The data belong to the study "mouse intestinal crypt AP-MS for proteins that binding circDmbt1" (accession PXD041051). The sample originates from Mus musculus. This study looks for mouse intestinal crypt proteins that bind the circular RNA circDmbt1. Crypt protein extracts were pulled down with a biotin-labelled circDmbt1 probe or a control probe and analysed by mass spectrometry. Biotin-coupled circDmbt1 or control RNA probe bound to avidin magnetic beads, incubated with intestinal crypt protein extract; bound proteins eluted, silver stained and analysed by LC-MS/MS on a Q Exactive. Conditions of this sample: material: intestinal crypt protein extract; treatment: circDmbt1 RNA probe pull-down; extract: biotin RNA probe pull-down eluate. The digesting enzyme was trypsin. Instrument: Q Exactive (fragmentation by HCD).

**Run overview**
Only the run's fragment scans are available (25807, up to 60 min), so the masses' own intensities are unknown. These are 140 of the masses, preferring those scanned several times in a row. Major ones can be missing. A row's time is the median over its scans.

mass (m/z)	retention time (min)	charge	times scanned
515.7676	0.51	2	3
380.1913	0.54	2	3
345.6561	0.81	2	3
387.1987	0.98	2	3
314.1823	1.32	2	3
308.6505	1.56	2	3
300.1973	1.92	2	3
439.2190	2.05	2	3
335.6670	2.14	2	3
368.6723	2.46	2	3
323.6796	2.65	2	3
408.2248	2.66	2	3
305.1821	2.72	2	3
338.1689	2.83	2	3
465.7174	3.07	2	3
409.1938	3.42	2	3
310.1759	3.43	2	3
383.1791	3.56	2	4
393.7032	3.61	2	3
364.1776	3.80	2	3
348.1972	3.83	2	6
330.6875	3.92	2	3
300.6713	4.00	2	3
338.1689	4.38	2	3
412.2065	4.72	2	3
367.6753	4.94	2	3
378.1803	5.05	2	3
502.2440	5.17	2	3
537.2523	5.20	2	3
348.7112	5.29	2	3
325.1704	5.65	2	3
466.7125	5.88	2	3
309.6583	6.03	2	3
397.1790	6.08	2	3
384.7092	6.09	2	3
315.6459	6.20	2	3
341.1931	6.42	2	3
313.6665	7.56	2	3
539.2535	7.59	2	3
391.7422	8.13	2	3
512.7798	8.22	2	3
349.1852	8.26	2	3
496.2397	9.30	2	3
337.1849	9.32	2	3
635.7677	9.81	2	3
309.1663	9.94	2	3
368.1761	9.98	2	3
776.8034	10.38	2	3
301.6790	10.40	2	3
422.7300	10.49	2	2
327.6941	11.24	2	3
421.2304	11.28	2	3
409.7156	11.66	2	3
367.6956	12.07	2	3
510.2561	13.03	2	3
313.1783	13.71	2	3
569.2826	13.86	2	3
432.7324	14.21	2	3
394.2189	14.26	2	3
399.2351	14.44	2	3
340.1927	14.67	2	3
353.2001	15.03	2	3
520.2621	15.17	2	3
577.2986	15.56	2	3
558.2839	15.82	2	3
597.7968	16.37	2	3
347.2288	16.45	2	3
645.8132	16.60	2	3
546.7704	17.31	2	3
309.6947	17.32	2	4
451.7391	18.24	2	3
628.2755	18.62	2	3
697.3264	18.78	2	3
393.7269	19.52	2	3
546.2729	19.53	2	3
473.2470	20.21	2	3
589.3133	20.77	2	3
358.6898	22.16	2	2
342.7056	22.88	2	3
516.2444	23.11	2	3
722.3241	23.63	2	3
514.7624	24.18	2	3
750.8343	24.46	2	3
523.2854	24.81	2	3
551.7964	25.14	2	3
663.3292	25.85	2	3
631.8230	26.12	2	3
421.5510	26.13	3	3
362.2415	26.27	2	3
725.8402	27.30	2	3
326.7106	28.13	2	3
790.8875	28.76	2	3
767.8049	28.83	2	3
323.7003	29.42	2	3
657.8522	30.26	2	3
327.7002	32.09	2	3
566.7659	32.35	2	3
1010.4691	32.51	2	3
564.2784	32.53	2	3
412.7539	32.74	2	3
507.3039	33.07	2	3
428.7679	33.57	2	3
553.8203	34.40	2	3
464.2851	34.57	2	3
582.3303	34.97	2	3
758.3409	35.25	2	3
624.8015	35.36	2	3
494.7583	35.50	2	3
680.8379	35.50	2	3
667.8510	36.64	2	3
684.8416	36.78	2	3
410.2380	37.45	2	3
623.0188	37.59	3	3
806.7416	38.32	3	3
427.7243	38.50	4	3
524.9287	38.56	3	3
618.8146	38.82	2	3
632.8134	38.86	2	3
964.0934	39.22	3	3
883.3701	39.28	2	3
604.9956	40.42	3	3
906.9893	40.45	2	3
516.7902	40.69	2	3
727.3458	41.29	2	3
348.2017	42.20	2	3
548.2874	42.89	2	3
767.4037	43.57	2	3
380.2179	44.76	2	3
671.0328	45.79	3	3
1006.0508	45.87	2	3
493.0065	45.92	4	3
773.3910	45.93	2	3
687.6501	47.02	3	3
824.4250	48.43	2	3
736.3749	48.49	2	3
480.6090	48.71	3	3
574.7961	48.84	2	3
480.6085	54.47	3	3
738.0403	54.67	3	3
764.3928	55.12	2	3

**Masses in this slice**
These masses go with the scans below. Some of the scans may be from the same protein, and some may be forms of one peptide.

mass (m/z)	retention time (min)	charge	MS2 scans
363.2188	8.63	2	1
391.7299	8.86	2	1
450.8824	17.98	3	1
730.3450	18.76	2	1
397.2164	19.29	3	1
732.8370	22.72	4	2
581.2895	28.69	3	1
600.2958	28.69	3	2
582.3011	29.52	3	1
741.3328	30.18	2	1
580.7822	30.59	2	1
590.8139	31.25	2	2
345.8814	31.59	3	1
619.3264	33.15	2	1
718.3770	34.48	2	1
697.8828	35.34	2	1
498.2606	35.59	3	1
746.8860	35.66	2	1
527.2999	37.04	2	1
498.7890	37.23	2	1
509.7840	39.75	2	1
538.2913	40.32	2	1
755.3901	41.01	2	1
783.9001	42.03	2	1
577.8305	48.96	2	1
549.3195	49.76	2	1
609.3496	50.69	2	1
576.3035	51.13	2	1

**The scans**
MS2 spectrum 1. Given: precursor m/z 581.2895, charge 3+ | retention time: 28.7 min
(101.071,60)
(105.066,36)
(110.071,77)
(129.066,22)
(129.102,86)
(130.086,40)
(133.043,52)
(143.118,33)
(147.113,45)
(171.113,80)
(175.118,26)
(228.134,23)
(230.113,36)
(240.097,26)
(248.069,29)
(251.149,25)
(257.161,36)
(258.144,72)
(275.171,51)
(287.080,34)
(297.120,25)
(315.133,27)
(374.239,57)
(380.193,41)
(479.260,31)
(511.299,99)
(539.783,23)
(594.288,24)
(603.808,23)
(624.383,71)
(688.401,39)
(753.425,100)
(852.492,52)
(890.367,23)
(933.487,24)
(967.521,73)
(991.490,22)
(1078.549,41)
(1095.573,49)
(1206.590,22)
Sequence: IGSC(cam)TQQDVELHVQK, confident
From: Aspartate--tRNA ligase, cytoplasmic (Dars1, Q922B2)
Explained peaks:
(101.071,60) immonium Q
(105.066,36) ?
(110.071,77) immonium H
(129.066,22) ?
(129.102,86) y1-H2O
(130.086,40) y1-NH3
(133.043,52) immonium C(cam)
(143.118,33) a2
(147.113,45) y1
(171.113,80) b2
(175.118,26) ?
(228.134,23) internal VQ
(230.113,36) internal TQ
(240.097,26) ?
(248.069,29) internal SC(cam)
(251.149,25) internal LH
(257.161,36) y2-H2O
(258.144,72) b3
(275.171,51) y2
(287.080,34) ?
(297.120,25) ?
(315.133,27) ?
(374.239,57) y3
(380.193,41) internal ELH
(479.260,31) internal VELH
(511.299,99) y4
(539.783,23) y9-NH3^2+
(594.288,24) ?
(603.808,23) y10-NH3^2+
(624.383,71) y5
(688.401,39) ?
(753.425,100) y6
(852.492,52) y7
(890.367,23) b8
(933.487,24) ?
(967.521,73) y8
(991.490,22) ?
(1078.549,41) y9-NH3
(1095.573,49) y9
(1206.590,22) ?

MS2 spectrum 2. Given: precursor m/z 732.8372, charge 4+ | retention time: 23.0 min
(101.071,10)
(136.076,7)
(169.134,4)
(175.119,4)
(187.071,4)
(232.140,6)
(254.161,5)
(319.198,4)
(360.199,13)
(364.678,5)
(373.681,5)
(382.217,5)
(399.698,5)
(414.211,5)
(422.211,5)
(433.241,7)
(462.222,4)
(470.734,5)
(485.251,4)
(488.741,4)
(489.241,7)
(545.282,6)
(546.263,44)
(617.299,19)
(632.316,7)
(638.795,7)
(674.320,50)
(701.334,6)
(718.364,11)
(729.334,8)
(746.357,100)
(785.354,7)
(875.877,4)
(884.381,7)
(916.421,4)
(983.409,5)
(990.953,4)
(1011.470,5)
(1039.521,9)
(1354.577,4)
Sequence: RPQYSNPPVQGEVMENADNQGAGEQGR, confident
From: a variant or close relative of Y-box-binding protein 1 (Ybx1, P62960)
Explained peaks:
(101.071,10) immonium Q
(136.076,7) immonium Y
(169.134,4) ?
(175.119,4) y1
(187.071,4) internal GE
(232.140,6) y2
(254.161,5) b2
(319.198,4) ?
(360.199,13) y3
(364.678,5) b6-H2O^2+
(373.681,5) b6^2+
(382.217,5) b3
(399.698,5) ?
(414.211,5) ?
(422.211,5) b7^2+
(433.241,7) ?
(462.222,4) b8-NH3^2+
(470.734,5) b8^2+
(485.251,4) ?
(488.741,4) ?
(489.241,7) y4
(545.282,6) b4
(546.263,44) y5
(617.299,19) y6
(632.316,7) b5
(638.795,7) ?
(674.320,50) y7
(701.334,6) ?
(718.364,11) a6
(729.334,8) b6-NH3
(746.357,100) b6
(785.354,7) y8-NH3
(875.877,4) ?
(884.381,7) ?
(916.421,4) y9
(983.409,5) ?
(990.953,4) ?
(1011.470,5) ?
(1039.521,9) b9
(1354.577,4) ?

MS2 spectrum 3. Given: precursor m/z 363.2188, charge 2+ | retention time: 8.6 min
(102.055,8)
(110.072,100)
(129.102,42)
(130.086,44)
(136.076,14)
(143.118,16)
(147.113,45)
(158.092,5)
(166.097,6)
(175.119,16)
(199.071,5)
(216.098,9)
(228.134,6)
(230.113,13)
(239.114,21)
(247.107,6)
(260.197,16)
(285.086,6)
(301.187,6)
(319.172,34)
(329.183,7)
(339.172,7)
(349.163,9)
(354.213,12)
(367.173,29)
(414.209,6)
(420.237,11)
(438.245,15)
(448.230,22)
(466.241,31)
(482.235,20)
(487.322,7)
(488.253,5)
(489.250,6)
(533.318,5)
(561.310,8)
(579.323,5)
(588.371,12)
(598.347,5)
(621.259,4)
Sequence: HTGAVLK, confident
From: Dolichyl-diphosphooligosaccharide--protein glycosyltransferase subunit 1 (Rpn1, Q91YQ5)
Explained peaks:
(102.055,8) ?
(110.072,100) immonium H
(129.102,42) y1-H2O
(130.086,44) y1-NH3
(136.076,14) ?
(143.118,16) ?
(147.113,45) y1
(158.092,5) ?
(166.097,6) ?
(175.119,16) ?
(199.071,5) ?
(216.098,9) ?
(228.134,6) internal GAV
(230.113,13) internal TGA
(239.114,21) b2
(247.107,6) ?
(260.197,16) y2
(285.086,6) ?
(301.187,6) ?
(319.172,34) ?
(329.183,7) internal TGAV
(339.172,7) ?
(349.163,9) b4-H2O
(354.213,12) parent-H2O^2+
(367.173,29) b4
(414.209,6) ?
(420.237,11) ?
(438.245,15) a5
(448.230,22) b5-H2O
(466.241,31) b5
(482.235,20) ?
(487.322,7) y5
(488.253,5) ?
(489.250,6) ?
(533.318,5) ?
(561.310,8) b6-H2O
(579.323,5) b6
(588.371,12) y6
(598.347,5) ?
(621.259,4) ?

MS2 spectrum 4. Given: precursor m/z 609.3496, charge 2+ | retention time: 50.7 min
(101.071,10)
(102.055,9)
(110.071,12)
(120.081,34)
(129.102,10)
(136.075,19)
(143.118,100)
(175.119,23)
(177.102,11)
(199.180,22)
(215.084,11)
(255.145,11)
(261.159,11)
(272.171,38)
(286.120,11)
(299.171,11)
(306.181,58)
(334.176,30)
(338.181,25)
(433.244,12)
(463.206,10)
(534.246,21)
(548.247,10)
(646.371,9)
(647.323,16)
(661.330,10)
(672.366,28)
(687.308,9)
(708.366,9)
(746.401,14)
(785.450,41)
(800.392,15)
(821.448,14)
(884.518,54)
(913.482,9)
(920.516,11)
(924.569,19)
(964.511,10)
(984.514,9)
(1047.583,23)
Sequence: (cam)-IYVISLAEPR, leaning
From: Aspartate--tRNA ligase, cytoplasmic (Dars1, Q922B2), if the peptide is right
Explained peaks:
(101.071,10) ?
(102.055,9) immonium E
(110.071,12) ?
(120.081,34) ?
(129.102,10) ?
(136.075,19) immonium Y
(143.118,100) a1
(175.119,23) y1
(177.102,11) ?
(199.180,22) ?
(215.084,11) ?
(255.145,11) y2-NH3
(261.159,11) ?
(272.171,38) y2
(286.120,11) ?
(299.171,11) ?
(306.181,58) a2
(334.176,30) b2
(338.181,25) ?
(433.244,12) b3
(463.206,10) ?
(534.246,21) ?
(548.247,10) ?
(646.371,9) ?
(647.323,16) ?
(661.330,10) ?
(672.366,28) y6
(687.308,9) ?
(708.366,9) ?
(746.401,14) ?
(785.450,41) y7
(800.392,15) ?
(821.448,14) ?
(884.518,54) y8
(913.482,9) ?
(920.516,11) ?
(924.569,19) ?
(964.511,10) ?
(984.514,9) ?
(1047.583,23) y9

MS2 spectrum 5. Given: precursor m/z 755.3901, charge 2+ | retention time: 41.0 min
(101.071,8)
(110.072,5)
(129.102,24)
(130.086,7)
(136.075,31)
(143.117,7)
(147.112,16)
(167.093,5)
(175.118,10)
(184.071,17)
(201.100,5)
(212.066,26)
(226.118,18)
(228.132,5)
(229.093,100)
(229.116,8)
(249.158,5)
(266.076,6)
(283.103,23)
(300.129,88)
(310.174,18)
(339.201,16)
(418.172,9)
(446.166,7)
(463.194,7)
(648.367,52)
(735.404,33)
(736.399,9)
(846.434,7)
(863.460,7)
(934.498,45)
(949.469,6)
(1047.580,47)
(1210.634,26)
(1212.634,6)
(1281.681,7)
Sequence: NNAYLAQSPQLYK, confident
From: Aspartate--tRNA ligase, cytoplasmic (Dars1, Q922B2)
Explained peaks:
(101.071,8) immonium Q
(110.072,5) ?
(129.102,24) y1-H2O
(130.086,7) y1-NH3
(136.075,31) immonium Y
(143.117,7) ?
(147.112,16) y1
(167.093,5) ?
(175.118,10) ?
(184.071,17) ?
(201.100,5) a2
(212.066,26) b2-NH3
(226.118,18) internal PQ
(228.132,5) ?
(229.093,100) b2
(229.116,8) ?
(249.158,5) ?
(266.076,6) ?
(283.103,23) b3-NH3
(300.129,88) b3
(310.174,18) y2
(339.201,16) internal PQL
(418.172,9) ?
(446.166,7) b4-NH3
(463.194,7) b4
(648.367,52) y5
(735.404,33) y6
(736.399,9) ?
(846.434,7) y7-NH3
(863.460,7) y7
(934.498,45) y8
(949.469,6) ?
(1047.580,47) y9
(1210.634,26) y10
(1212.634,6) ?
(1281.681,7) y11

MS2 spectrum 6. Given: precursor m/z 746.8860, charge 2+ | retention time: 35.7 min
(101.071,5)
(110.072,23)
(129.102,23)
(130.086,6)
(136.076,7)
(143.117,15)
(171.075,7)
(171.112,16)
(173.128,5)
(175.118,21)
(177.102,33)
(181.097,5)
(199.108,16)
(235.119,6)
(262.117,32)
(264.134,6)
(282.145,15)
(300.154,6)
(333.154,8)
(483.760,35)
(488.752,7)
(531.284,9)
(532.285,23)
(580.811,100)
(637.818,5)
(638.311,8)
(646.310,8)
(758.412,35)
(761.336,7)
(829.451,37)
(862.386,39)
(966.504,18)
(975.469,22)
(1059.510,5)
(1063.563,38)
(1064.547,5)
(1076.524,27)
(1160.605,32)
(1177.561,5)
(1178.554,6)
Sequence: (cam)-FGAPPHAGGGIGLER, leaning
From: Aspartate--tRNA ligase, cytoplasmic (Dars1, Q922B2), if the peptide is right
Explained peaks:
(101.071,5) ?
(110.072,23) immonium H
(129.102,23) ?
(130.086,6) ?
(136.076,7) ?
(143.117,15) internal GI-CO
(171.075,7) ?
(171.112,16) internal GI
(173.128,5) ?
(175.118,21) y1
(177.102,33) a1
(181.097,5) ?
(199.108,16) ?
(235.119,6) internal PH
(262.117,32) b2
(264.134,6) ?
(282.145,15) internal GLE-H2O
(300.154,6) internal GLE
(333.154,8) b3
(483.760,35) y10^2+
(488.752,7) ?
(531.284,9) ?
(532.285,23) y11^2+
(580.811,100) y12^2+
(637.818,5) ?
(638.311,8) ?
(646.310,8) b6-H2O
(758.412,35) y8
(761.336,7) ?
(829.451,37) y9
(862.386,39) ?
(966.504,18) y10
(975.469,22) ?
(1059.510,5) ?
(1063.563,38) y11
(1064.547,5) ?
(1076.524,27) b12
(1160.605,32) y12
(1177.561,5) ?
(1178.554,6) ?

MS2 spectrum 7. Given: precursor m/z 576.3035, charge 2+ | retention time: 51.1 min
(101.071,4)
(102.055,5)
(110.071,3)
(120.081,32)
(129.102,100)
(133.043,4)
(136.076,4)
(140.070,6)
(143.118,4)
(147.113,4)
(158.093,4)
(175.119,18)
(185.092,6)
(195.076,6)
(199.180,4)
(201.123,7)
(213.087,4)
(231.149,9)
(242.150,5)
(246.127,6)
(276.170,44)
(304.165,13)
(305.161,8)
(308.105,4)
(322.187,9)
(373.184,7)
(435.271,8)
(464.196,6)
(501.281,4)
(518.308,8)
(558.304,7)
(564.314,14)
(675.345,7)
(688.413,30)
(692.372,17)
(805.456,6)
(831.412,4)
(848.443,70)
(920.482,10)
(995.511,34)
Sequence: (cam)-VFC(cam)IGPVFR, fairly confident
From: Aspartate--tRNA ligase, cytoplasmic (Dars1, Q922B2)
Explained peaks:
(101.071,4) ?
(102.055,5) ?
(110.071,3) ?
(120.081,32) immonium F
(129.102,100) a1
(133.043,4) immonium C(cam)
(136.076,4) ?
(140.070,6) ?
(143.118,4) ?
(147.113,4) ?
(158.093,4) y1-NH3
(175.119,18) y1
(185.092,6) ?
(195.076,6) ?
(199.180,4) ?
(201.123,7) ?
(213.087,4) ?
(231.149,9) ?
(242.150,5) ?
(246.127,6) ?
(276.170,44) a2
(304.165,13) b2
(305.161,8) y2-NH3
(308.105,4) internal FC(cam)
(322.187,9) y2
(373.184,7) ?
(435.271,8) ?
(464.196,6) b3
(501.281,4) y4-NH3
(518.308,8) y4
(558.304,7) y5-NH3
(564.314,14) ?
(675.345,7) ?
(688.413,30) y6
(692.372,17) ?
(805.456,6) ?
(831.412,4) y7-NH3
(848.443,70) y7
(920.482,10) ?
(995.511,34) y8

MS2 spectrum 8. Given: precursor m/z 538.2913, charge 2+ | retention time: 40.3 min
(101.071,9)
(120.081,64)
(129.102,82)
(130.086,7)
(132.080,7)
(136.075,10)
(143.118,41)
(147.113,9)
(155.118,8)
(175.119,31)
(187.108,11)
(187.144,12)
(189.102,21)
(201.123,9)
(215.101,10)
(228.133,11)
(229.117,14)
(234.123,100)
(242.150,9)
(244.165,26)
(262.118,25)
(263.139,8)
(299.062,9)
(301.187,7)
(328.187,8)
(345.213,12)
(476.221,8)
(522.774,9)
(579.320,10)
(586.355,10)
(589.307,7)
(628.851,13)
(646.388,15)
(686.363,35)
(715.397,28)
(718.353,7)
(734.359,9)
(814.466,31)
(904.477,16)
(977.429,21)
Sequence: (cam)-GFVEIQTPK, tentative
From: Aspartate--tRNA ligase, cytoplasmic (Dars1, Q922B2), if the peptide is right
Explained peaks:
(101.071,9) immonium Q
(120.081,64) immonium F
(129.102,82) y1-H2O
(130.086,7) y1-NH3
(132.080,7) ?
(136.075,10) ?
(143.118,41) ?
(147.113,9) y1
(155.118,8) ?
(175.119,31) ?
(187.108,11) ?
(187.144,12) ?
(189.102,21) ?
(201.123,9) internal VE-CO
(215.101,10) ?
(228.133,11) y4-H2O^2+
(229.117,14) internal VE
(234.123,100) a2
(242.150,9) internal IQ
(244.165,26) y2
(262.118,25) b2
(263.139,8) ?
(299.062,9) ?
(301.187,7) ?
(328.187,8) y3-NH3
(345.213,12) y3
(476.221,8) ?
(522.774,9) ?
(579.320,10) ?
(586.355,10) y5
(589.307,7) ?
(628.851,13) ?
(646.388,15) ?
(686.363,35) ?
(715.397,28) y6
(718.353,7) ?
(734.359,9) ?
(814.466,31) y7
(904.477,16) ?
(977.429,21) ?

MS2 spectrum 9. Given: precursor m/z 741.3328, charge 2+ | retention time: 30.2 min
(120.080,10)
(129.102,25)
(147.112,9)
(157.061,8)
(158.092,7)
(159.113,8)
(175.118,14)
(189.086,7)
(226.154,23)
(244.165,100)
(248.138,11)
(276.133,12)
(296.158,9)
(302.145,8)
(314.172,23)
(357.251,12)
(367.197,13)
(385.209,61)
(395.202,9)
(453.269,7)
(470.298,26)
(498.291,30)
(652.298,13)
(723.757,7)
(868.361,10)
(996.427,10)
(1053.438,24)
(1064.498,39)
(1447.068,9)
Sequence: not identified

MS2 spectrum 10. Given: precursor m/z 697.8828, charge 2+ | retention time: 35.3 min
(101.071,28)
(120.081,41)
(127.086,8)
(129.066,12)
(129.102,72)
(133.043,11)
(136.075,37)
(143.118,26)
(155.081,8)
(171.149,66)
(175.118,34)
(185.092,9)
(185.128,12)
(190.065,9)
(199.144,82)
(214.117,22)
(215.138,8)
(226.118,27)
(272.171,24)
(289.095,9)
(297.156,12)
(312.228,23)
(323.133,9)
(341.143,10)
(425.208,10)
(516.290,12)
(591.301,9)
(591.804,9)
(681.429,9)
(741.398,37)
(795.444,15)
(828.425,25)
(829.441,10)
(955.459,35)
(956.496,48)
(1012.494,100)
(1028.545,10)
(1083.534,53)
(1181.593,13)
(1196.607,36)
Sequence: VVLAGC(cam)VPQAQPR, confident
From: Threonylcarbamoyladenosine tRNA methylthiotransferase (Cdkal1, Q91WE6)
Explained peaks:
(101.071,28) immonium Q
(120.081,41) ?
(127.086,8) ?
(129.066,12) internal AG
(129.102,72) ?
(133.043,11) immonium C(cam)
(136.075,37) ?
(143.118,26) ?
(155.081,8) ?
(171.149,66) a2
(175.118,34) y1
(185.092,9) ?
(185.128,12) internal LA
(190.065,9) ?
(199.144,82) b2
(214.117,22) ?
(215.138,8) ?
(226.118,27) internal PQ
(272.171,24) y2
(289.095,9) internal AGC(cam)
(297.156,12) internal PQA
(312.228,23) b3
(323.133,9) ?
(341.143,10) ?
(425.208,10) ?
(516.290,12) ?
(591.301,9) ?
(591.804,9) ?
(681.429,9) ?
(741.398,37) ?
(795.444,15) y7
(828.425,25) ?
(829.441,10) ?
(955.459,35) ?
(956.496,48) ?
(1012.494,100) y9
(1028.545,10) ?
(1083.534,53) y10
(1181.593,13) ?
(1196.607,36) y11

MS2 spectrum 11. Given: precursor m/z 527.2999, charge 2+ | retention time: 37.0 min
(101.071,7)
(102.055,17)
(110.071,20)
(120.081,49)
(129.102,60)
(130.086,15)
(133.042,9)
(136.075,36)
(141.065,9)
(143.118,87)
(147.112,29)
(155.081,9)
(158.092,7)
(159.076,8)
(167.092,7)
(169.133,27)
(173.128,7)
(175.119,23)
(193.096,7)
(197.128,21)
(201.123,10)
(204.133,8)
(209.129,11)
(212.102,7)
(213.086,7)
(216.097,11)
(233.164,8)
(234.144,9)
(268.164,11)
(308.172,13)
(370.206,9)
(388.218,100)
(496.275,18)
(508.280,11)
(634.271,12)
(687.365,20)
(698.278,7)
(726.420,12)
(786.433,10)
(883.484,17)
Sequence: (cam)-LPVALDPGSK, fairly confident
From: Dolichyl-diphosphooligosaccharide--protein glycosyltransferase subunit 1 (Rpn1, Q91YQ5)
Explained peaks:
(101.071,7) ?
(102.055,17) ?
(110.071,20) ?
(120.081,49) ?
(129.102,60) y1-H2O
(130.086,15) y1-NH3
(133.042,9) ?
(136.075,36) ?
(141.065,9) ?
(143.118,87) a1
(147.112,29) y1
(155.081,9) internal PG
(158.092,7) ?
(159.076,8) ?
(167.092,7) ?
(169.133,27) internal PV-CO
(173.128,7) ?
(175.119,23) ?
(193.096,7) ?
(197.128,21) internal PV
(201.123,10) ?
(204.133,8) ?
(209.129,11) ?
(212.102,7) ?
(213.086,7) internal DP
(216.097,11) ?
(233.164,8) ?
(234.144,9) y2
(268.164,11) b2
(308.172,13) ?
(370.206,9) y4-H2O
(388.218,100) y4
(496.275,18) internal PVALD
(508.280,11) ?
(634.271,12) ?
(687.365,20) y7
(698.278,7) ?
(726.420,12) ?
(786.433,10) y8
(883.484,17) y9

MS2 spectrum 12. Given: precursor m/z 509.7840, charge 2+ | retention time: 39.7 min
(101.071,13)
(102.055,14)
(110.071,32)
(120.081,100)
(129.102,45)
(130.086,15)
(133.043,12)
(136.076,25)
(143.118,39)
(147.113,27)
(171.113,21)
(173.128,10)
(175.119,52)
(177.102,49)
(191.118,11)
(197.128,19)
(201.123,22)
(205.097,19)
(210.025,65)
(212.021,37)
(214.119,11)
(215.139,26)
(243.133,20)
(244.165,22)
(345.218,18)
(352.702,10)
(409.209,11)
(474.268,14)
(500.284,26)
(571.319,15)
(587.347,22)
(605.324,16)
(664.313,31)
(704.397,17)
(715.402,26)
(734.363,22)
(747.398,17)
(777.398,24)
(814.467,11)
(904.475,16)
Sequence: GFVEIQTPK, confident
From: Aspartate--tRNA ligase, cytoplasmic (Dars1, Q922B2)
Explained peaks:
(101.071,13) immonium Q
(102.055,14) immonium E
(110.071,32) ?
(120.081,100) immonium F
(129.102,45) y1-H2O
(130.086,15) y1-NH3
(133.043,12) ?
(136.076,25) ?
(143.118,39) ?
(147.113,27) y1
(171.113,21) ?
(173.128,10) ?
(175.119,52) ?
(177.102,49) a2
(191.118,11) ?
(197.128,19) ?
(201.123,22) ?
(205.097,19) b2
(210.025,65) ?
(212.021,37) ?
(214.119,11) ?
(215.139,26) ?
(243.133,20) ?
(244.165,22) y2
(345.218,18) ?
(352.702,10) ?
(409.209,11) ?
(474.268,14) ?
(500.284,26) ?
(571.319,15) ?
(587.347,22) ?
(605.324,16) ?
(664.313,31) ?
(704.397,17) ?
(715.402,26) y6
(734.363,22) ?
(747.398,17) ?
(777.398,24) ?
(814.467,11) y7
(904.475,16) ?

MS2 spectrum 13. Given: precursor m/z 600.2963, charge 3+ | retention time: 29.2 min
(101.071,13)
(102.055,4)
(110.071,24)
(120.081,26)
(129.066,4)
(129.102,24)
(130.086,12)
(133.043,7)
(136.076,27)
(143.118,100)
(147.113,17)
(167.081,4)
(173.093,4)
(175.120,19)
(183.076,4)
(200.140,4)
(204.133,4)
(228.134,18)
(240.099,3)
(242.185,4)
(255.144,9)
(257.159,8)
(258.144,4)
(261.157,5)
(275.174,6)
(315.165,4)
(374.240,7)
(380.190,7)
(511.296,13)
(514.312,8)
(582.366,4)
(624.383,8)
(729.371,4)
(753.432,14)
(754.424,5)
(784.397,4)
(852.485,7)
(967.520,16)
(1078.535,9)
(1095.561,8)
Compared with scan 1, the neutral mass is about 57.02 Da heavier. Recurring here: scan 1's y2, y3, y4, y5, y6, y7, y8 and y9. Moved by the same mass: that scan's b2 to 228.134, b3 to 315.165.
Sequence: (cam)-IGSC(cam)TQQDVELHVQK, leaning
From: Aspartate--tRNA ligase, cytoplasmic (Dars1, Q922B2), if the peptide is right
Explained peaks:
(101.071,13) immonium Q
(102.055,4) immonium E
(110.071,24) immonium H
(120.081,26) ?
(129.066,4) ?
(129.102,24) y1-H2O
(130.086,12) y1-NH3
(133.043,7) immonium C(cam)
(136.076,27) ?
(143.118,100) a1
(147.113,17) y1
(167.081,4) ?
(173.093,4) ?
(175.120,19) ?
(183.076,4) ?
(200.140,4) a2
(204.133,4) ?
(228.134,18) b2
(240.099,3) ?
(242.185,4) ?
(255.144,9) ?
(257.159,8) y2-H2O
(258.144,4) y2-NH3
(261.157,5) ?
(275.174,6) y2
(315.165,4) b3
(374.240,7) y3
(380.190,7) internal ELH
(511.296,13) y4
(514.312,8) ?
(582.366,4) ?
(624.383,8) y5
(729.371,4) ?
(753.432,14) y6
(754.424,5) ?
(784.397,4) ?
(852.485,7) y7
(967.520,16) y8
(1078.535,9) y9-NH3
(1095.561,8) y9

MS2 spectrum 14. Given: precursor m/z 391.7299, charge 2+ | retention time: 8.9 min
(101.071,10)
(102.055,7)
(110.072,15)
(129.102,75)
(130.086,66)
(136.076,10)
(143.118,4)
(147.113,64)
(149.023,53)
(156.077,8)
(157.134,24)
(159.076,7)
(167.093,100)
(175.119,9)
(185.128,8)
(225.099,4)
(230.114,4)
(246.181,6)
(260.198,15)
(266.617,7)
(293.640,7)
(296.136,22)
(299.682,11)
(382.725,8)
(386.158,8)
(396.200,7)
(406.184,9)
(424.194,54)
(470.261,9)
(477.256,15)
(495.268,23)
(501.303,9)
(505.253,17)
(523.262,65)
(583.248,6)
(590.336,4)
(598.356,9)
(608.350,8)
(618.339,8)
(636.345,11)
Sequence: H(cam)TGAVLK, doubtful; else (cam)-HTGAVLK, doubtful
Localization is not certain.
From: Dolichyl-diphosphooligosaccharide--protein glycosyltransferase subunit 1 (Rpn1, Q91YQ5), if the peptide is right
Explained peaks for the leading candidate:
(101.071,10) ?
(102.055,7) ?
(110.072,15) immonium H
(129.102,75) y1-H2O
(130.086,66) y1-NH3
(136.076,10) ?
(143.118,4) ?
(147.113,64) y1
(149.023,53) ?
(156.077,8) ?
(157.134,24) ?
(159.076,7) internal TG
(167.093,100) a1
(175.119,9) ?
(185.128,8) ?
(225.099,4) ?
(230.114,4) internal TGA
(246.181,6) ?
(260.198,15) y2
(266.617,7) ?
(293.640,7) ?
(296.136,22) b2
(299.682,11) ?
(382.725,8) parent-H2O^2+
(386.158,8) ?
(396.200,7) a4
(406.184,9) b4-H2O
(424.194,54) b4
(470.261,9) ?
(477.256,15) ?
(495.268,23) a5
(501.303,9) ?
(505.253,17) b5-H2O
(523.262,65) b5
(583.248,6) ?
(590.336,4) ?
(598.356,9) ?
(608.350,8) a6
(618.339,8) b6-H2O
(636.345,11) b6

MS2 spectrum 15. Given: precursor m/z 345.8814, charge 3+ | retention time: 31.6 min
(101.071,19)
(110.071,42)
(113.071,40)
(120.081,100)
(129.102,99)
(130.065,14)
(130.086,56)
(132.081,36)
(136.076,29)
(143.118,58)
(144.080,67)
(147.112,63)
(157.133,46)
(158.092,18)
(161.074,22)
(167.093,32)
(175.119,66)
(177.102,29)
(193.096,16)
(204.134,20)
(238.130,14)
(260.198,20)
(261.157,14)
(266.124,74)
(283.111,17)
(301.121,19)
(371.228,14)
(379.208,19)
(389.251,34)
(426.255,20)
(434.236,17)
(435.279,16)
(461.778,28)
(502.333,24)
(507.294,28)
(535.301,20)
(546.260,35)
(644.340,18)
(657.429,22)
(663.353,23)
Sequence: LAH(cam)LGVQIK, fairly confident
From: Dolichyl-diphosphooligosaccharide--protein glycosyltransferase subunit 1 (Rpn1, Q91YQ5)
Explained peaks:
(101.071,19) immonium Q
(110.071,42) immonium H
(113.071,40) ?
(120.081,100) ?
(129.102,99) y1-H2O
(130.065,14) ?
(130.086,56) y1-NH3
(132.081,36) ?
(136.076,29) ?
(143.118,58) ?
(144.080,67) ?
(147.112,63) y1
(157.133,46) a2
(158.092,18) ?
(161.074,22) ?
(167.093,32) ?
(175.119,66) ?
(177.102,29) ?
(193.096,16) ?
(204.134,20) ?
(238.130,14) ?
(260.198,20) y2
(261.157,14) ?
(266.124,74) ?
(283.111,17) ?
(301.121,19) ?
(371.228,14) y3-NH3
(379.208,19) b3
(389.251,34) ?
(426.255,20) y7^2+
(434.236,17) ?
(435.279,16) ?
(461.778,28) y8^2+
(502.333,24) ?
(507.294,28) ?
(535.301,20) ?
(546.260,35) ?
(644.340,18) ?
(657.429,22) y6
(663.353,23) ?

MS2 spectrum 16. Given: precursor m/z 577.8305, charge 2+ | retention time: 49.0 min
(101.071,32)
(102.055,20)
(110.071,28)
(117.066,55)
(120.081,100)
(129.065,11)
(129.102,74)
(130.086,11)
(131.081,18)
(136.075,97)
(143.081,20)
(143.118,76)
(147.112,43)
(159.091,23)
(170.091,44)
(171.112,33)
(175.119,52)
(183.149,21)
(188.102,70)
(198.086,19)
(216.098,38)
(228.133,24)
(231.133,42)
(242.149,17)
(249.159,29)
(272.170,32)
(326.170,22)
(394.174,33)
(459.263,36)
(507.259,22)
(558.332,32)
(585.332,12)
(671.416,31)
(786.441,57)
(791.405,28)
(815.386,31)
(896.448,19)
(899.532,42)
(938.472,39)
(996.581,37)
Sequence: (cam)-TPLDLVGGAVR, fairly confident
From: Beta-1,4 N-acetylgalactosaminyltransferase 1 (B4galnt1, Q09200)
Explained peaks:
(101.071,32) ?
(102.055,20) ?
(110.071,28) ?
(117.066,55) ?
(120.081,100) ?
(129.065,11) ?
(129.102,74) ?
(130.086,11) ?
(131.081,18) a1
(136.075,97) ?
(143.081,20) ?
(143.118,76) ?
(147.112,43) ?
(159.091,23) ?
(170.091,44) ?
(171.112,33) ?
(175.119,52) y1
(183.149,21) ?
(188.102,70) ?
(198.086,19) ?
(216.098,38) ?
(228.133,24) a2
(231.133,42) ?
(242.149,17) ?
(249.159,29) ?
(272.170,32) ?
(326.170,22) internal PLD
(394.174,33) ?
(459.263,36) y5
(507.259,22) ?
(558.332,32) y6
(585.332,12) ?
(671.416,31) y7
(786.441,57) y8
(791.405,28) ?
(815.386,31) ?
(896.448,19) ?
(899.532,42) y9
(938.472,39) ?
(996.581,37) y10

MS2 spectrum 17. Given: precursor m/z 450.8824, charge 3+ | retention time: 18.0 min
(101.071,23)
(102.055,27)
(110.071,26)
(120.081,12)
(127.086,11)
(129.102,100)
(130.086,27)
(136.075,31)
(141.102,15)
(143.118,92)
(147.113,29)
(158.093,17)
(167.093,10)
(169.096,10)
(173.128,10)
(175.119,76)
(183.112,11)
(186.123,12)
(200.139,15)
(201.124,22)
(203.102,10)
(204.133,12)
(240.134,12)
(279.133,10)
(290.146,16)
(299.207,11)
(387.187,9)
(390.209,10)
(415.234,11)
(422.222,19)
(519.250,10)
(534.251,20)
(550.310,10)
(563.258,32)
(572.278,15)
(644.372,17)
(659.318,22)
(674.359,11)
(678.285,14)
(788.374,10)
Sequence: (cam)-LKTEGSDLC(cam)DR, leaning
From: Dolichyl-diphosphooligosaccharide--protein glycosyltransferase subunit 1 (Rpn1, Q91YQ5), if the peptide is right
Explained peaks:
(101.071,23) ?
(102.055,27) immonium E
(110.071,26) ?
(120.081,12) ?
(127.086,11) ?
(129.102,100) ?
(130.086,27) ?
(136.075,31) ?
(141.102,15) b2-H2O^2+
(143.118,92) a1
(147.113,29) ?
(158.093,17) y1-NH3
(167.093,10) ?
(169.096,10) ?
(173.128,10) ?
(175.119,76) y1
(183.112,11) ?
(186.123,12) ?
(200.139,15) ?
(201.124,22) ?
(203.102,10) ?
(204.133,12) ?
(240.134,12) ?
(279.133,10) ?
(290.146,16) y2
(299.207,11) b2
(387.187,9) ?
(390.209,10) ?
(415.234,11) ?
(422.222,19) ?
(519.250,10) ?
(534.251,20) ?
(550.310,10) ?
(563.258,32) y4
(572.278,15) ?
(644.372,17) ?
(659.318,22) ?
(674.359,11) ?
(678.285,14) y5
(788.374,10) b7

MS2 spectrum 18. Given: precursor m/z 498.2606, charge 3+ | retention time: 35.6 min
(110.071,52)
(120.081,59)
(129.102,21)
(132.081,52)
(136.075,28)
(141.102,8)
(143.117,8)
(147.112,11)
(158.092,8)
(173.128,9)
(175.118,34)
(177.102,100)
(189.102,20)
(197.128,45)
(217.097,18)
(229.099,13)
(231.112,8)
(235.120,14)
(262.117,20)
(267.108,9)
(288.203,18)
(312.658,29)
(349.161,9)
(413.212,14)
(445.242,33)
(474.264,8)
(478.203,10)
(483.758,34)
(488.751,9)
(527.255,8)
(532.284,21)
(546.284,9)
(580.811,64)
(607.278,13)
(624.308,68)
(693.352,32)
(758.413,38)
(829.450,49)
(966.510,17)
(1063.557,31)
Sequence: (cam)-FGAPPHAGGGIGLER, tentative
From: Aspartate--tRNA ligase, cytoplasmic (Dars1, Q922B2), if the peptide is right
Explained peaks:
(110.071,52) immonium H
(120.081,59) immonium F
(129.102,21) ?
(132.081,52) ?
(136.075,28) ?
(141.102,8) ?
(143.117,8) ?
(147.112,11) ?
(158.092,8) y1-NH3
(173.128,9) ?
(175.118,34) y1
(177.102,100) a1
(189.102,20) ?
(197.128,45) ?
(217.097,18) ?
(229.099,13) ?
(231.112,8) ?
(235.120,14) internal PH
(262.117,20) b2
(267.108,9) ?
(288.203,18) ?
(312.658,29) ?
(349.161,9) ?
(413.212,14) ?
(445.242,33) ?
(474.264,8) y4
(478.203,10) ?
(483.758,34) y10^2+
(488.751,9) ?
(527.255,8) b5
(532.284,21) y11^2+
(546.284,9) ?
(580.811,64) y12^2+
(607.278,13) ?
(624.308,68) ?
(693.352,32) ?
(758.413,38) y8
(829.450,49) y9
(966.510,17) y10
(1063.557,31) y11

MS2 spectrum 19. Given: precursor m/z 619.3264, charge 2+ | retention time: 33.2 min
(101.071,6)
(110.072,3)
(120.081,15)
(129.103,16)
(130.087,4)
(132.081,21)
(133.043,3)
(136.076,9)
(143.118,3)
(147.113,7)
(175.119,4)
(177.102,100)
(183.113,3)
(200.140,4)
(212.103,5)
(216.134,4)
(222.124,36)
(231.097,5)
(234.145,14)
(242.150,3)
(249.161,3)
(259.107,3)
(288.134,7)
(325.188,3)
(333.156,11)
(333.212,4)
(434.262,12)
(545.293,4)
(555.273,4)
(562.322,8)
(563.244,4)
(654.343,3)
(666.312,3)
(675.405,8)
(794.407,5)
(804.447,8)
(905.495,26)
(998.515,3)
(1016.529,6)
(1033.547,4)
Sequence: (cam)-FQTEIQTVSK, fairly confident
From: Aspartate--tRNA ligase, cytoplasmic (Dars1, Q922B2)
Explained peaks:
(101.071,6) immonium Q
(110.072,3) ?
(120.081,15) immonium F
(129.103,16) y1-H2O
(130.087,4) y1-NH3
(132.081,21) ?
(133.043,3) ?
(136.076,9) ?
(143.118,3) ?
(147.113,7) y1
(175.119,4) ?
(177.102,100) a1
(183.113,3) ?
(200.140,4) ?
(212.103,5) ?
(216.134,4) y2-H2O
(222.124,36) ?
(231.097,5) internal TE
(234.145,14) y2
(242.150,3) internal IQ
(249.161,3) ?
(259.107,3) ?
(288.134,7) ?
(325.188,3) ?
(333.156,11) b2
(333.212,4) y3
(434.262,12) y4
(545.293,4) y5-NH3
(555.273,4) ?
(562.322,8) y5
(563.244,4) b4
(654.343,3) ?
(666.312,3) ?
(675.405,8) y6
(794.407,5) ?
(804.447,8) y7
(905.495,26) y8
(998.515,3) ?
(1016.529,6) y9-NH3
(1033.547,4) y9

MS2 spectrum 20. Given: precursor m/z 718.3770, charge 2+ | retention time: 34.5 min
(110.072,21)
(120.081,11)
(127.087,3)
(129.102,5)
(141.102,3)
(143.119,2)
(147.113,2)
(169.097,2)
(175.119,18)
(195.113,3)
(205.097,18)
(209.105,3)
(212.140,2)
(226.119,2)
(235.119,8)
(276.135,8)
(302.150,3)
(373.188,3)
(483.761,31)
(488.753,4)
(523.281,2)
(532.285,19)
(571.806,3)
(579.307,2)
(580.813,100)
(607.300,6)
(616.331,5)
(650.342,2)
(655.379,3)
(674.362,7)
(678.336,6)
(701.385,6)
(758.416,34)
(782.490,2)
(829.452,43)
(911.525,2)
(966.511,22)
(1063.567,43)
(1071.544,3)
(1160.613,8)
Sequence: FGAPPHAGGGIGLER, confident
From: Aspartate--tRNA ligase, cytoplasmic (Dars1, Q922B2)
Explained peaks:
(110.072,21) immonium H
(120.081,11) immonium F
(127.087,3) ?
(129.102,5) ?
(141.102,3) internal AP-CO
(143.119,2) ?
(147.113,2) ?
(169.097,2) internal AP
(175.119,18) y1
(195.113,3) internal PP
(205.097,18) b2
(209.105,3) internal HA
(212.140,2) ?
(226.119,2) internal GAP
(235.119,8) internal PH
(276.135,8) b3
(302.150,3) ?
(373.188,3) b4
(483.761,31) y10^2+
(488.753,4) ?
(523.281,2) y11-H2O^2+
(532.285,19) y11^2+
(571.806,3) y12-H2O^2+
(579.307,2) a6
(580.813,100) y12^2+
(607.300,6) b6
(616.331,5) y13^2+
(650.342,2) a7
(655.379,3) ?
(674.362,7) ?
(678.336,6) b7
(701.385,6) ?
(758.416,34) y8
(782.490,2) ?
(829.452,43) y9
(911.525,2) ?
(966.511,22) y10
(1063.567,43) y11
(1071.544,3) ?
(1160.613,8) y12

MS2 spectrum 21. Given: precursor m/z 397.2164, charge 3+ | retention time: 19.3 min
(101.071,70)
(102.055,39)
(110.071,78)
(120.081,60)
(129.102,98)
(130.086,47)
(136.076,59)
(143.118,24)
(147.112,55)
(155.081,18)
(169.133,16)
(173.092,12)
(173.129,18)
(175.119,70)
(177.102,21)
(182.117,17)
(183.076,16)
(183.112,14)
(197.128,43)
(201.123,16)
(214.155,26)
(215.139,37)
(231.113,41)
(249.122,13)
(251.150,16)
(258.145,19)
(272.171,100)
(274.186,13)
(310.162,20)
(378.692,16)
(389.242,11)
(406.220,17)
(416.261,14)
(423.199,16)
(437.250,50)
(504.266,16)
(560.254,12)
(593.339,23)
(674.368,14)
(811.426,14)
Sequence: ALH(cam)HGIDLEK, tentative; else (cam)-ALHHGIDLEK, doubtful
Localization is not certain.
From: Aspartate--tRNA ligase, cytoplasmic (Dars1, Q922B2), if the peptide is right
Explained peaks for the leading candidate:
(101.071,70) ?
(102.055,39) immonium E
(110.071,78) immonium H
(120.081,60) ?
(129.102,98) y1-H2O
(130.086,47) y1-NH3
(136.076,59) ?
(143.118,24) ?
(147.112,55) y1
(155.081,18) ?
(169.133,16) ?
(173.092,12) ?
(173.129,18) ?
(175.119,70) ?
(177.102,21) ?
(182.117,17) ?
(183.076,16) ?
(183.112,14) ?
(197.128,43) ?
(201.123,16) ?
(214.155,26) ?
(215.139,37) ?
(231.113,41) ?
(249.122,13) ?
(251.150,16) ?
(258.145,19) y2-H2O
(272.171,100) ?
(274.186,13) ?
(310.162,20) ?
(378.692,16) ?
(389.242,11) y3
(406.220,17) y7^2+
(416.261,14) ?
(423.199,16) internal HGID
(437.250,50) ?
(504.266,16) y4
(560.254,12) ?
(593.339,23) ?
(674.368,14) y6
(811.426,14) y7

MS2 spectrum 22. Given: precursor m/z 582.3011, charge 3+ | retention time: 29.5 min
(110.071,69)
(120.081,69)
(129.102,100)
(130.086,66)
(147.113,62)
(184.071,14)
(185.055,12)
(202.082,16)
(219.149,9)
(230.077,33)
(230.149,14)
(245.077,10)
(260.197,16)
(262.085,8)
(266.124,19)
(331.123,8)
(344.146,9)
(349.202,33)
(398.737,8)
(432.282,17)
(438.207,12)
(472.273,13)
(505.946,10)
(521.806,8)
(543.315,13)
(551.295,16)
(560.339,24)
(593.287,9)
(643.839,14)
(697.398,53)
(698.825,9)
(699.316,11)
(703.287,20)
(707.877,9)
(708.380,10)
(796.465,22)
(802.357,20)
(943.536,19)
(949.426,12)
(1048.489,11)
Sequence: NDTKEDVFVHQTAIK, confident
From: Y-box-binding protein 1 (Ybx1, P62960) (or a close relative)
Explained peaks:
(110.071,69) immonium H
(120.081,69) immonium F
(129.102,100) y1-H2O
(130.086,66) y1-NH3
(147.113,62) y1
(184.071,14) ?
(185.055,12) ?
(202.082,16) a2
(219.149,9) ?
(230.077,33) b2
(230.149,14) internal TK
(245.077,10) internal ED
(260.197,16) y2
(262.085,8) ?
(266.124,19) internal HQ
(331.123,8) b3
(344.146,9) internal EDV
(349.202,33) y6^2+
(398.737,8) y7^2+
(432.282,17) y4
(438.207,12) internal HQTA
(472.273,13) y8^2+
(505.946,10) y13^3+
(521.806,8) y9^2+
(543.315,13) y5-NH3
(551.295,16) ?
(560.339,24) y5
(593.287,9) ?
(643.839,14) y11^2+
(697.398,53) y6
(698.825,9) b12-H2O^2+
(699.316,11) b12-NH3^2+
(703.287,20) b6
(707.877,9) ?
(708.380,10) ?
(796.465,22) y7
(802.357,20) b7
(943.536,19) y8
(949.426,12) b8
(1048.489,11) b9

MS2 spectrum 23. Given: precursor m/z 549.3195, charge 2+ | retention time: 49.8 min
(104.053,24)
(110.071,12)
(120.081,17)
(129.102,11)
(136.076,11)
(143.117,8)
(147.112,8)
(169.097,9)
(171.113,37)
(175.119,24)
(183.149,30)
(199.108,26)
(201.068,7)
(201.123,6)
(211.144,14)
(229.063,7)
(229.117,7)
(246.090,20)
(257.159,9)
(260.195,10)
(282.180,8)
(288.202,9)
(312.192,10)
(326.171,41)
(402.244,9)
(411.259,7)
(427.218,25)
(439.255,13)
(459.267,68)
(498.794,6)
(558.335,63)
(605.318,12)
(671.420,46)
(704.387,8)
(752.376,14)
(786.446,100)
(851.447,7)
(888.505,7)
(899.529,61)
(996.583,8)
Against scan 16, the neutral mass is about 57.02 Da lighter. Recurring here: that scan's y1, y5, y6, y7, y8, y9 and y10.
Sequence: TPLDLVGGAVR, confident
From: Beta-1,4 N-acetylgalactosaminyltransferase 1 (B4galnt1, Q09200)
Explained peaks:
(104.053,24) ?
(110.071,12) ?
(120.081,17) ?
(129.102,11) ?
(136.076,11) ?
(143.117,8) ?
(147.112,8) ?
(169.097,9) ?
(171.113,37) a2
(175.119,24) y1
(183.149,30) internal PL-CO
(199.108,26) b2
(201.068,7) ?
(201.123,6) internal LD-CO
(211.144,14) internal PL
(229.063,7) ?
(229.117,7) internal LD
(246.090,20) ?
(257.159,9) y2-NH3
(260.195,10) ?
(282.180,8) ?
(288.202,9) ?
(312.192,10) b3
(326.171,41) internal PLD
(402.244,9) y4
(411.259,7) ?
(427.218,25) b4
(439.255,13) internal PLDL
(459.267,68) y5
(498.794,6) y10^2+
(558.335,63) y6
(605.318,12) ?
(671.420,46) y7
(704.387,8) ?
(752.376,14) ?
(786.446,100) y8
(851.447,7) ?
(888.505,7) ?
(899.529,61) y9
(996.583,8) y10

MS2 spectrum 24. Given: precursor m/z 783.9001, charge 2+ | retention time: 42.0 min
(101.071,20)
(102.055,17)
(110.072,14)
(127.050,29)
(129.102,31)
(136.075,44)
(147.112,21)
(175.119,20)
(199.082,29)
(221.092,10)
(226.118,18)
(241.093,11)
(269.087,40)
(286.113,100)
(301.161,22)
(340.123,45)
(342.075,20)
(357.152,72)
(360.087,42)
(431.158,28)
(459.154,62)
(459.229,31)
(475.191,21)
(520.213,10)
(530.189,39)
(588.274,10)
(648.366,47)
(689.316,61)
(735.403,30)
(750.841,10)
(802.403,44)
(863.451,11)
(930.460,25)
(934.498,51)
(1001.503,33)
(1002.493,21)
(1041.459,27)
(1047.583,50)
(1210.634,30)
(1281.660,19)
Against scan 5, this peptide measures about 57.02 Da heavier. The peaks in common include scan 5's y1, y5, y6, y7, y8, y9, y10 and y11. Moved by the same mass: scan 5's b2 to 286.113, b3 to 357.152, b4 to 520.213.
Sequence: (cam)-NNAYLAQSPQLYK, tentative
From: Aspartate--tRNA ligase, cytoplasmic (Dars1, Q922B2), if the peptide is right
Explained peaks:
(101.071,20) immonium Q
(102.055,17) ?
(110.072,14) ?
(127.050,29) ?
(129.102,31) y1-H2O
(136.075,44) immonium Y
(147.112,21) y1
(175.119,20) ?
(199.082,29) ?
(221.092,10) ?
(226.118,18) internal PQ
(241.093,11) ?
(269.087,40) b2-NH3
(286.113,100) b2
(301.161,22) ?
(340.123,45) b3-NH3
(342.075,20) ?
(357.152,72) b3
(360.087,42) ?
(431.158,28) ?
(459.154,62) ?
(459.229,31) ?
(475.191,21) ?
(520.213,10) b4
(530.189,39) ?
(588.274,10) ?
(648.366,47) y5
(689.316,61) ?
(735.403,30) y6
(750.841,10) ?
(802.403,44) ?
(863.451,11) y7
(930.460,25) ?
(934.498,51) y8
(1001.503,33) ?
(1002.493,21) ?
(1041.459,27) ?
(1047.583,50) y9
(1210.634,30) y10
(1281.660,19) y11

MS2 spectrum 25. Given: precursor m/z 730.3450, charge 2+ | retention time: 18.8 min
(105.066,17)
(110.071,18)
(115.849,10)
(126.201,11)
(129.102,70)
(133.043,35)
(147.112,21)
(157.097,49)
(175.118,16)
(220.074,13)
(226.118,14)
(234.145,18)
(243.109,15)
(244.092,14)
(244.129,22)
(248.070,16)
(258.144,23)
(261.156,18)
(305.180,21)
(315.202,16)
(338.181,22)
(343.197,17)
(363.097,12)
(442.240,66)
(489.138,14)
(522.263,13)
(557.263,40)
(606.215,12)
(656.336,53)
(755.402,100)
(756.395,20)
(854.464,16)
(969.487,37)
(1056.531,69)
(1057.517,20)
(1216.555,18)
Sequence: VGSC(cam)SDVVVDHASK, confident
From: Beta-1,4 N-acetylgalactosaminyltransferase 1 (B4galnt1, Q09200)
Explained peaks:
(105.066,17) ?
(110.071,18) immonium H
(115.849,10) ?
(126.201,11) ?
(129.102,70) a2
(133.043,35) immonium C(cam)
(147.112,21) y1
(157.097,49) b2
(175.118,16) ?
(220.074,13) internal SC(cam)-CO
(226.118,14) b3-H2O
(234.145,18) y2
(243.109,15) ?
(244.092,14) ?
(244.129,22) b3
(248.070,16) internal SC(cam)
(258.144,23) ?
(261.156,18) ?
(305.180,21) y3
(315.202,16) ?
(338.181,22) ?
(343.197,17) ?
(363.097,12) internal C(cam)SD
(442.240,66) y4
(489.138,14) ?
(522.263,13) ?
(557.263,40) y5
(606.215,12) b6
(656.336,53) y6
(755.402,100) y7
(756.395,20) ?
(854.464,16) y8
(969.487,37) y9
(1056.531,69) y10
(1057.517,20) ?
(1216.555,18) y11

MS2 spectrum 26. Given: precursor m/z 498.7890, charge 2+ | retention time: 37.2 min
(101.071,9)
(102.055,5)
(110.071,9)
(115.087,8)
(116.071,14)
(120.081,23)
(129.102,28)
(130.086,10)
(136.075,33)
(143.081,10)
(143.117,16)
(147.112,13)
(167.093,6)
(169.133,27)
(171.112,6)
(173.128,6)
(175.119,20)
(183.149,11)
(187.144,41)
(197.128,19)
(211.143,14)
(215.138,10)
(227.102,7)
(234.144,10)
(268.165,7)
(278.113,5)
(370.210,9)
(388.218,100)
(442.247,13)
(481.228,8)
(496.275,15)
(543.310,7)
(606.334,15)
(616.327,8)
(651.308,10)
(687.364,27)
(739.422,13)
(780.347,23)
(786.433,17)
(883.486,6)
Compared with scan 11, the neutral mass is about 57.02 Da lighter. The peaks in common include that scan's y1, y2, y4, y7, y8 and y9. Shifted by that mass: that scan's b2 to 211.143.
Sequence: LPVALDPGSK, confident
From: Dolichyl-diphosphooligosaccharide--protein glycosyltransferase subunit 1 (Rpn1, Q91YQ5)
Explained peaks:
(101.071,9) ?
(102.055,5) ?
(110.071,9) ?
(115.087,8) ?
(116.071,14) ?
(120.081,23) ?
(129.102,28) y1-H2O
(130.086,10) y1-NH3
(136.075,33) ?
(143.081,10) ?
(143.117,16) ?
(147.112,13) y1
(167.093,6) ?
(169.133,27) ?
(171.112,6) ?
(173.128,6) ?
(175.119,20) ?
(183.149,11) a2
(187.144,41) ?
(197.128,19) ?
(211.143,14) b2
(215.138,10) ?
(227.102,7) ?
(234.144,10) y2
(268.165,7) internal PVA
(278.113,5) ?
(370.210,9) y4-H2O
(388.218,100) y4
(442.247,13) y9^2+
(481.228,8) ?
(496.275,15) internal PVALD
(543.310,7) ?
(606.334,15) ?
(616.327,8) y6
(651.308,10) ?
(687.364,27) y7
(739.422,13) ?
(780.347,23) ?
(786.433,17) y8
(883.486,6) y9

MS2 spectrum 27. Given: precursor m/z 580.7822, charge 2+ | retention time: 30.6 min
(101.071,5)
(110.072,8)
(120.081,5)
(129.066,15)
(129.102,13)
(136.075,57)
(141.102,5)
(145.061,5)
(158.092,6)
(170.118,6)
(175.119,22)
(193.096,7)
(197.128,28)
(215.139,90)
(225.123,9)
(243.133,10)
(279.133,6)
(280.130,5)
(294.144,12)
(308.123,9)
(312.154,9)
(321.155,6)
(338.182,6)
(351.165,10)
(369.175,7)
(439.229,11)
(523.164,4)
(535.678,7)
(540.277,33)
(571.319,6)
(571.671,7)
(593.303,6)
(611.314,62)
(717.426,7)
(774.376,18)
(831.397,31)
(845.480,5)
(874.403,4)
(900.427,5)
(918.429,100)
Sequence: EISGYATTYR, confident
From: Beta-1,4 N-acetylgalactosaminyltransferase 1 (B4galnt1, Q09200)
Explained peaks:
(101.071,5) ?
(110.072,8) ?
(120.081,5) ?
(129.066,15) ?
(129.102,13) ?
(136.075,57) immonium Y
(141.102,5) ?
(145.061,5) internal SG
(158.092,6) y1-NH3
(170.118,6) ?
(175.119,22) y1
(193.096,7) ?
(197.128,28) ?
(215.139,90) a2
(225.123,9) b2-H2O
(243.133,10) b2
(279.133,6) ?
(280.130,5) ?
(294.144,12) ?
(308.123,9) internal SGY
(312.154,9) b3-H2O
(321.155,6) y2-NH3
(338.182,6) y2
(351.165,10) ?
(369.175,7) b4-H2O
(439.229,11) y3
(523.164,4) ?
(535.678,7) ?
(540.277,33) y4
(571.319,6) ?
(571.671,7) ?
(593.303,6) y5-H2O
(611.314,62) y5
(717.426,7) ?
(774.376,18) y6
(831.397,31) y7
(845.480,5) ?
(874.403,4) ?
(900.427,5) y8-H2O
(918.429,100) y8

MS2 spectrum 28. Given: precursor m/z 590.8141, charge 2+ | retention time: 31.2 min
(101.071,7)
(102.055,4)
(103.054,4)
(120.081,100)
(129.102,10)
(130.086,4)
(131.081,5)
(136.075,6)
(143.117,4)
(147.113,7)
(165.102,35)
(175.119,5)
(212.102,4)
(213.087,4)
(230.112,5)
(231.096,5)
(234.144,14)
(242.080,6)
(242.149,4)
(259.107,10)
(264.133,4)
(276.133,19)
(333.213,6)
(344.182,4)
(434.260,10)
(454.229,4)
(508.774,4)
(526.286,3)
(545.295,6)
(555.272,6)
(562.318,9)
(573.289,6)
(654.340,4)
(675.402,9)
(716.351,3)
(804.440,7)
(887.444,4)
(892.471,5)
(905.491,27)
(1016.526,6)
Relative to scan 19, the neutral mass is about 57.02 Da lighter. Shared peaks include scan 19's y1, y2, y3, y4, y5, y6, y7 and y8. Shifted by that mass: that scan's b2 to 276.133.
Sequence: FQTEIQTVSK, confident
From: Aspartate--tRNA ligase, cytoplasmic (Dars1, Q922B2)
Explained peaks:
(101.071,7) immonium Q
(102.055,4) immonium E
(103.054,4) ?
(120.081,100) immonium F
(129.102,10) y1-H2O
(130.086,4) y1-NH3
(131.081,5) ?
(136.075,6) ?
(143.117,4) ?
(147.113,7) y1
(165.102,35) ?
(175.119,5) ?
(212.102,4) internal QT-H2O
(213.087,4) internal TE-H2O
(230.112,5) internal QT
(231.096,5) internal TE
(234.144,14) y2
(242.080,6) ?
(242.149,4) internal IQ
(259.107,10) b2-NH3
(264.133,4) ?
(276.133,19) b2
(333.213,6) y3
(344.182,4) internal TEI
(434.260,10) y4
(454.229,4) ?
(508.774,4) ?
(526.286,3) ?
(545.295,6) y5-NH3
(555.272,6) ?
(562.318,9) y5
(573.289,6) ?
(654.340,4) ?
(675.402,9) y6
(716.351,3) ?
(804.440,7) y7
(887.444,4) ?
(892.471,5) ?
(905.491,27) y8
(1016.526,6) y9-NH3

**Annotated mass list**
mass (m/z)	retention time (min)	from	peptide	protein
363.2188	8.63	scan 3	HTGAVLK	Rpn1
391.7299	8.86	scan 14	H(cam)TGAVLK (only a guess)	Rpn1, if the peptide is right
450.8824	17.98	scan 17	(cam)-LKTEGSDLC(cam)DR (uncertain)	Rpn1, if the peptide is right
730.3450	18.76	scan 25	VGSC(cam)SDVVVDHASK	B4galnt1
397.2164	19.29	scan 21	ALH(cam)HGIDLEK (uncertain)	Dars1, if the peptide is right
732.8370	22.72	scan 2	RPQYSNPPVQGEVMENADNQGAGEQGR	a variant or close relative of Ybx1
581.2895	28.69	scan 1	IGSC(cam)TQQDVELHVQK	Dars1
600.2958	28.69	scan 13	(cam)-IGSC(cam)TQQDVELHVQK (uncertain)	Dars1, if the peptide is right
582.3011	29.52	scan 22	NDTKEDVFVHQTAIK	Ybx1 (or a close relative)
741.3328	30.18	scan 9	not assigned	-
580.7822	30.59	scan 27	EISGYATTYR	B4galnt1
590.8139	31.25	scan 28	FQTEIQTVSK	Dars1
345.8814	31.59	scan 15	LAH(cam)LGVQIK	Rpn1
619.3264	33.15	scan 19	(cam)-FQTEIQTVSK	Dars1
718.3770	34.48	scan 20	FGAPPHAGGGIGLER	Dars1
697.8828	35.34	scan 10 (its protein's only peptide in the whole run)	VVLAGC(cam)VPQAQPR	Cdkal1 (rests on one peptide)
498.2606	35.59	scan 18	(cam)-FGAPPHAGGGIGLER (uncertain)	Dars1, if the peptide is right
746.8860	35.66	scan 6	(cam)-FGAPPHAGGGIGLER (uncertain)	Dars1, if the peptide is right
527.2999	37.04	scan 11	(cam)-LPVALDPGSK	Rpn1
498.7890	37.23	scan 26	LPVALDPGSK	Rpn1
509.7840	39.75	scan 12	GFVEIQTPK	Dars1
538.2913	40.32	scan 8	(cam)-GFVEIQTPK (uncertain)	Dars1, if the peptide is right
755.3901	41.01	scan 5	NNAYLAQSPQLYK	Dars1
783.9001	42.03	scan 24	(cam)-NNAYLAQSPQLYK (uncertain)	Dars1, if the peptide is right
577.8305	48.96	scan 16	(cam)-TPLDLVGGAVR	B4galnt1
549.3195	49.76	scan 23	TPLDLVGGAVR	B4galnt1
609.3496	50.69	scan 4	(cam)-IYVISLAEPR (uncertain)	Dars1, if the peptide is right
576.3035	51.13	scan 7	(cam)-VFC(cam)IGPVFR	Dars1

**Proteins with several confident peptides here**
- Scans 1, 5, 7, 12, 19, 20 and 28: 6 peptides of Aspartate--tRNA ligase, cytoplasmic (Dars1, Q922B2). These scans cover residues 127-141, 214-222, 242-254, 265-273, 321-330 and 461-475 of its 501 residues. Scans 4, 6, 8, 13, 18, 21 and 24 may belong here too.
- Scans 2 and 22: 2 peptides of Y-box-binding protein 1 (Ybx1, P62960) or of its close relatives.
- Scans 3, 11, 15 and 26: 3 peptides of Dolichyl-diphosphooligosaccharide--protein glycosyltransferase subunit 1 (Rpn1, Q91YQ5). These scans cover residues 82-90, 118-127 and 253-259 of its 608 residues. Scans 14 and 17 may belong here too.
- Scans 16, 23, 25 and 27: 3 peptides of Beta-1,4 N-acetylgalactosaminyltransferase 1 (B4galnt1, Q09200). These scans cover residues 377-397 and 473-486 of its 533 residues.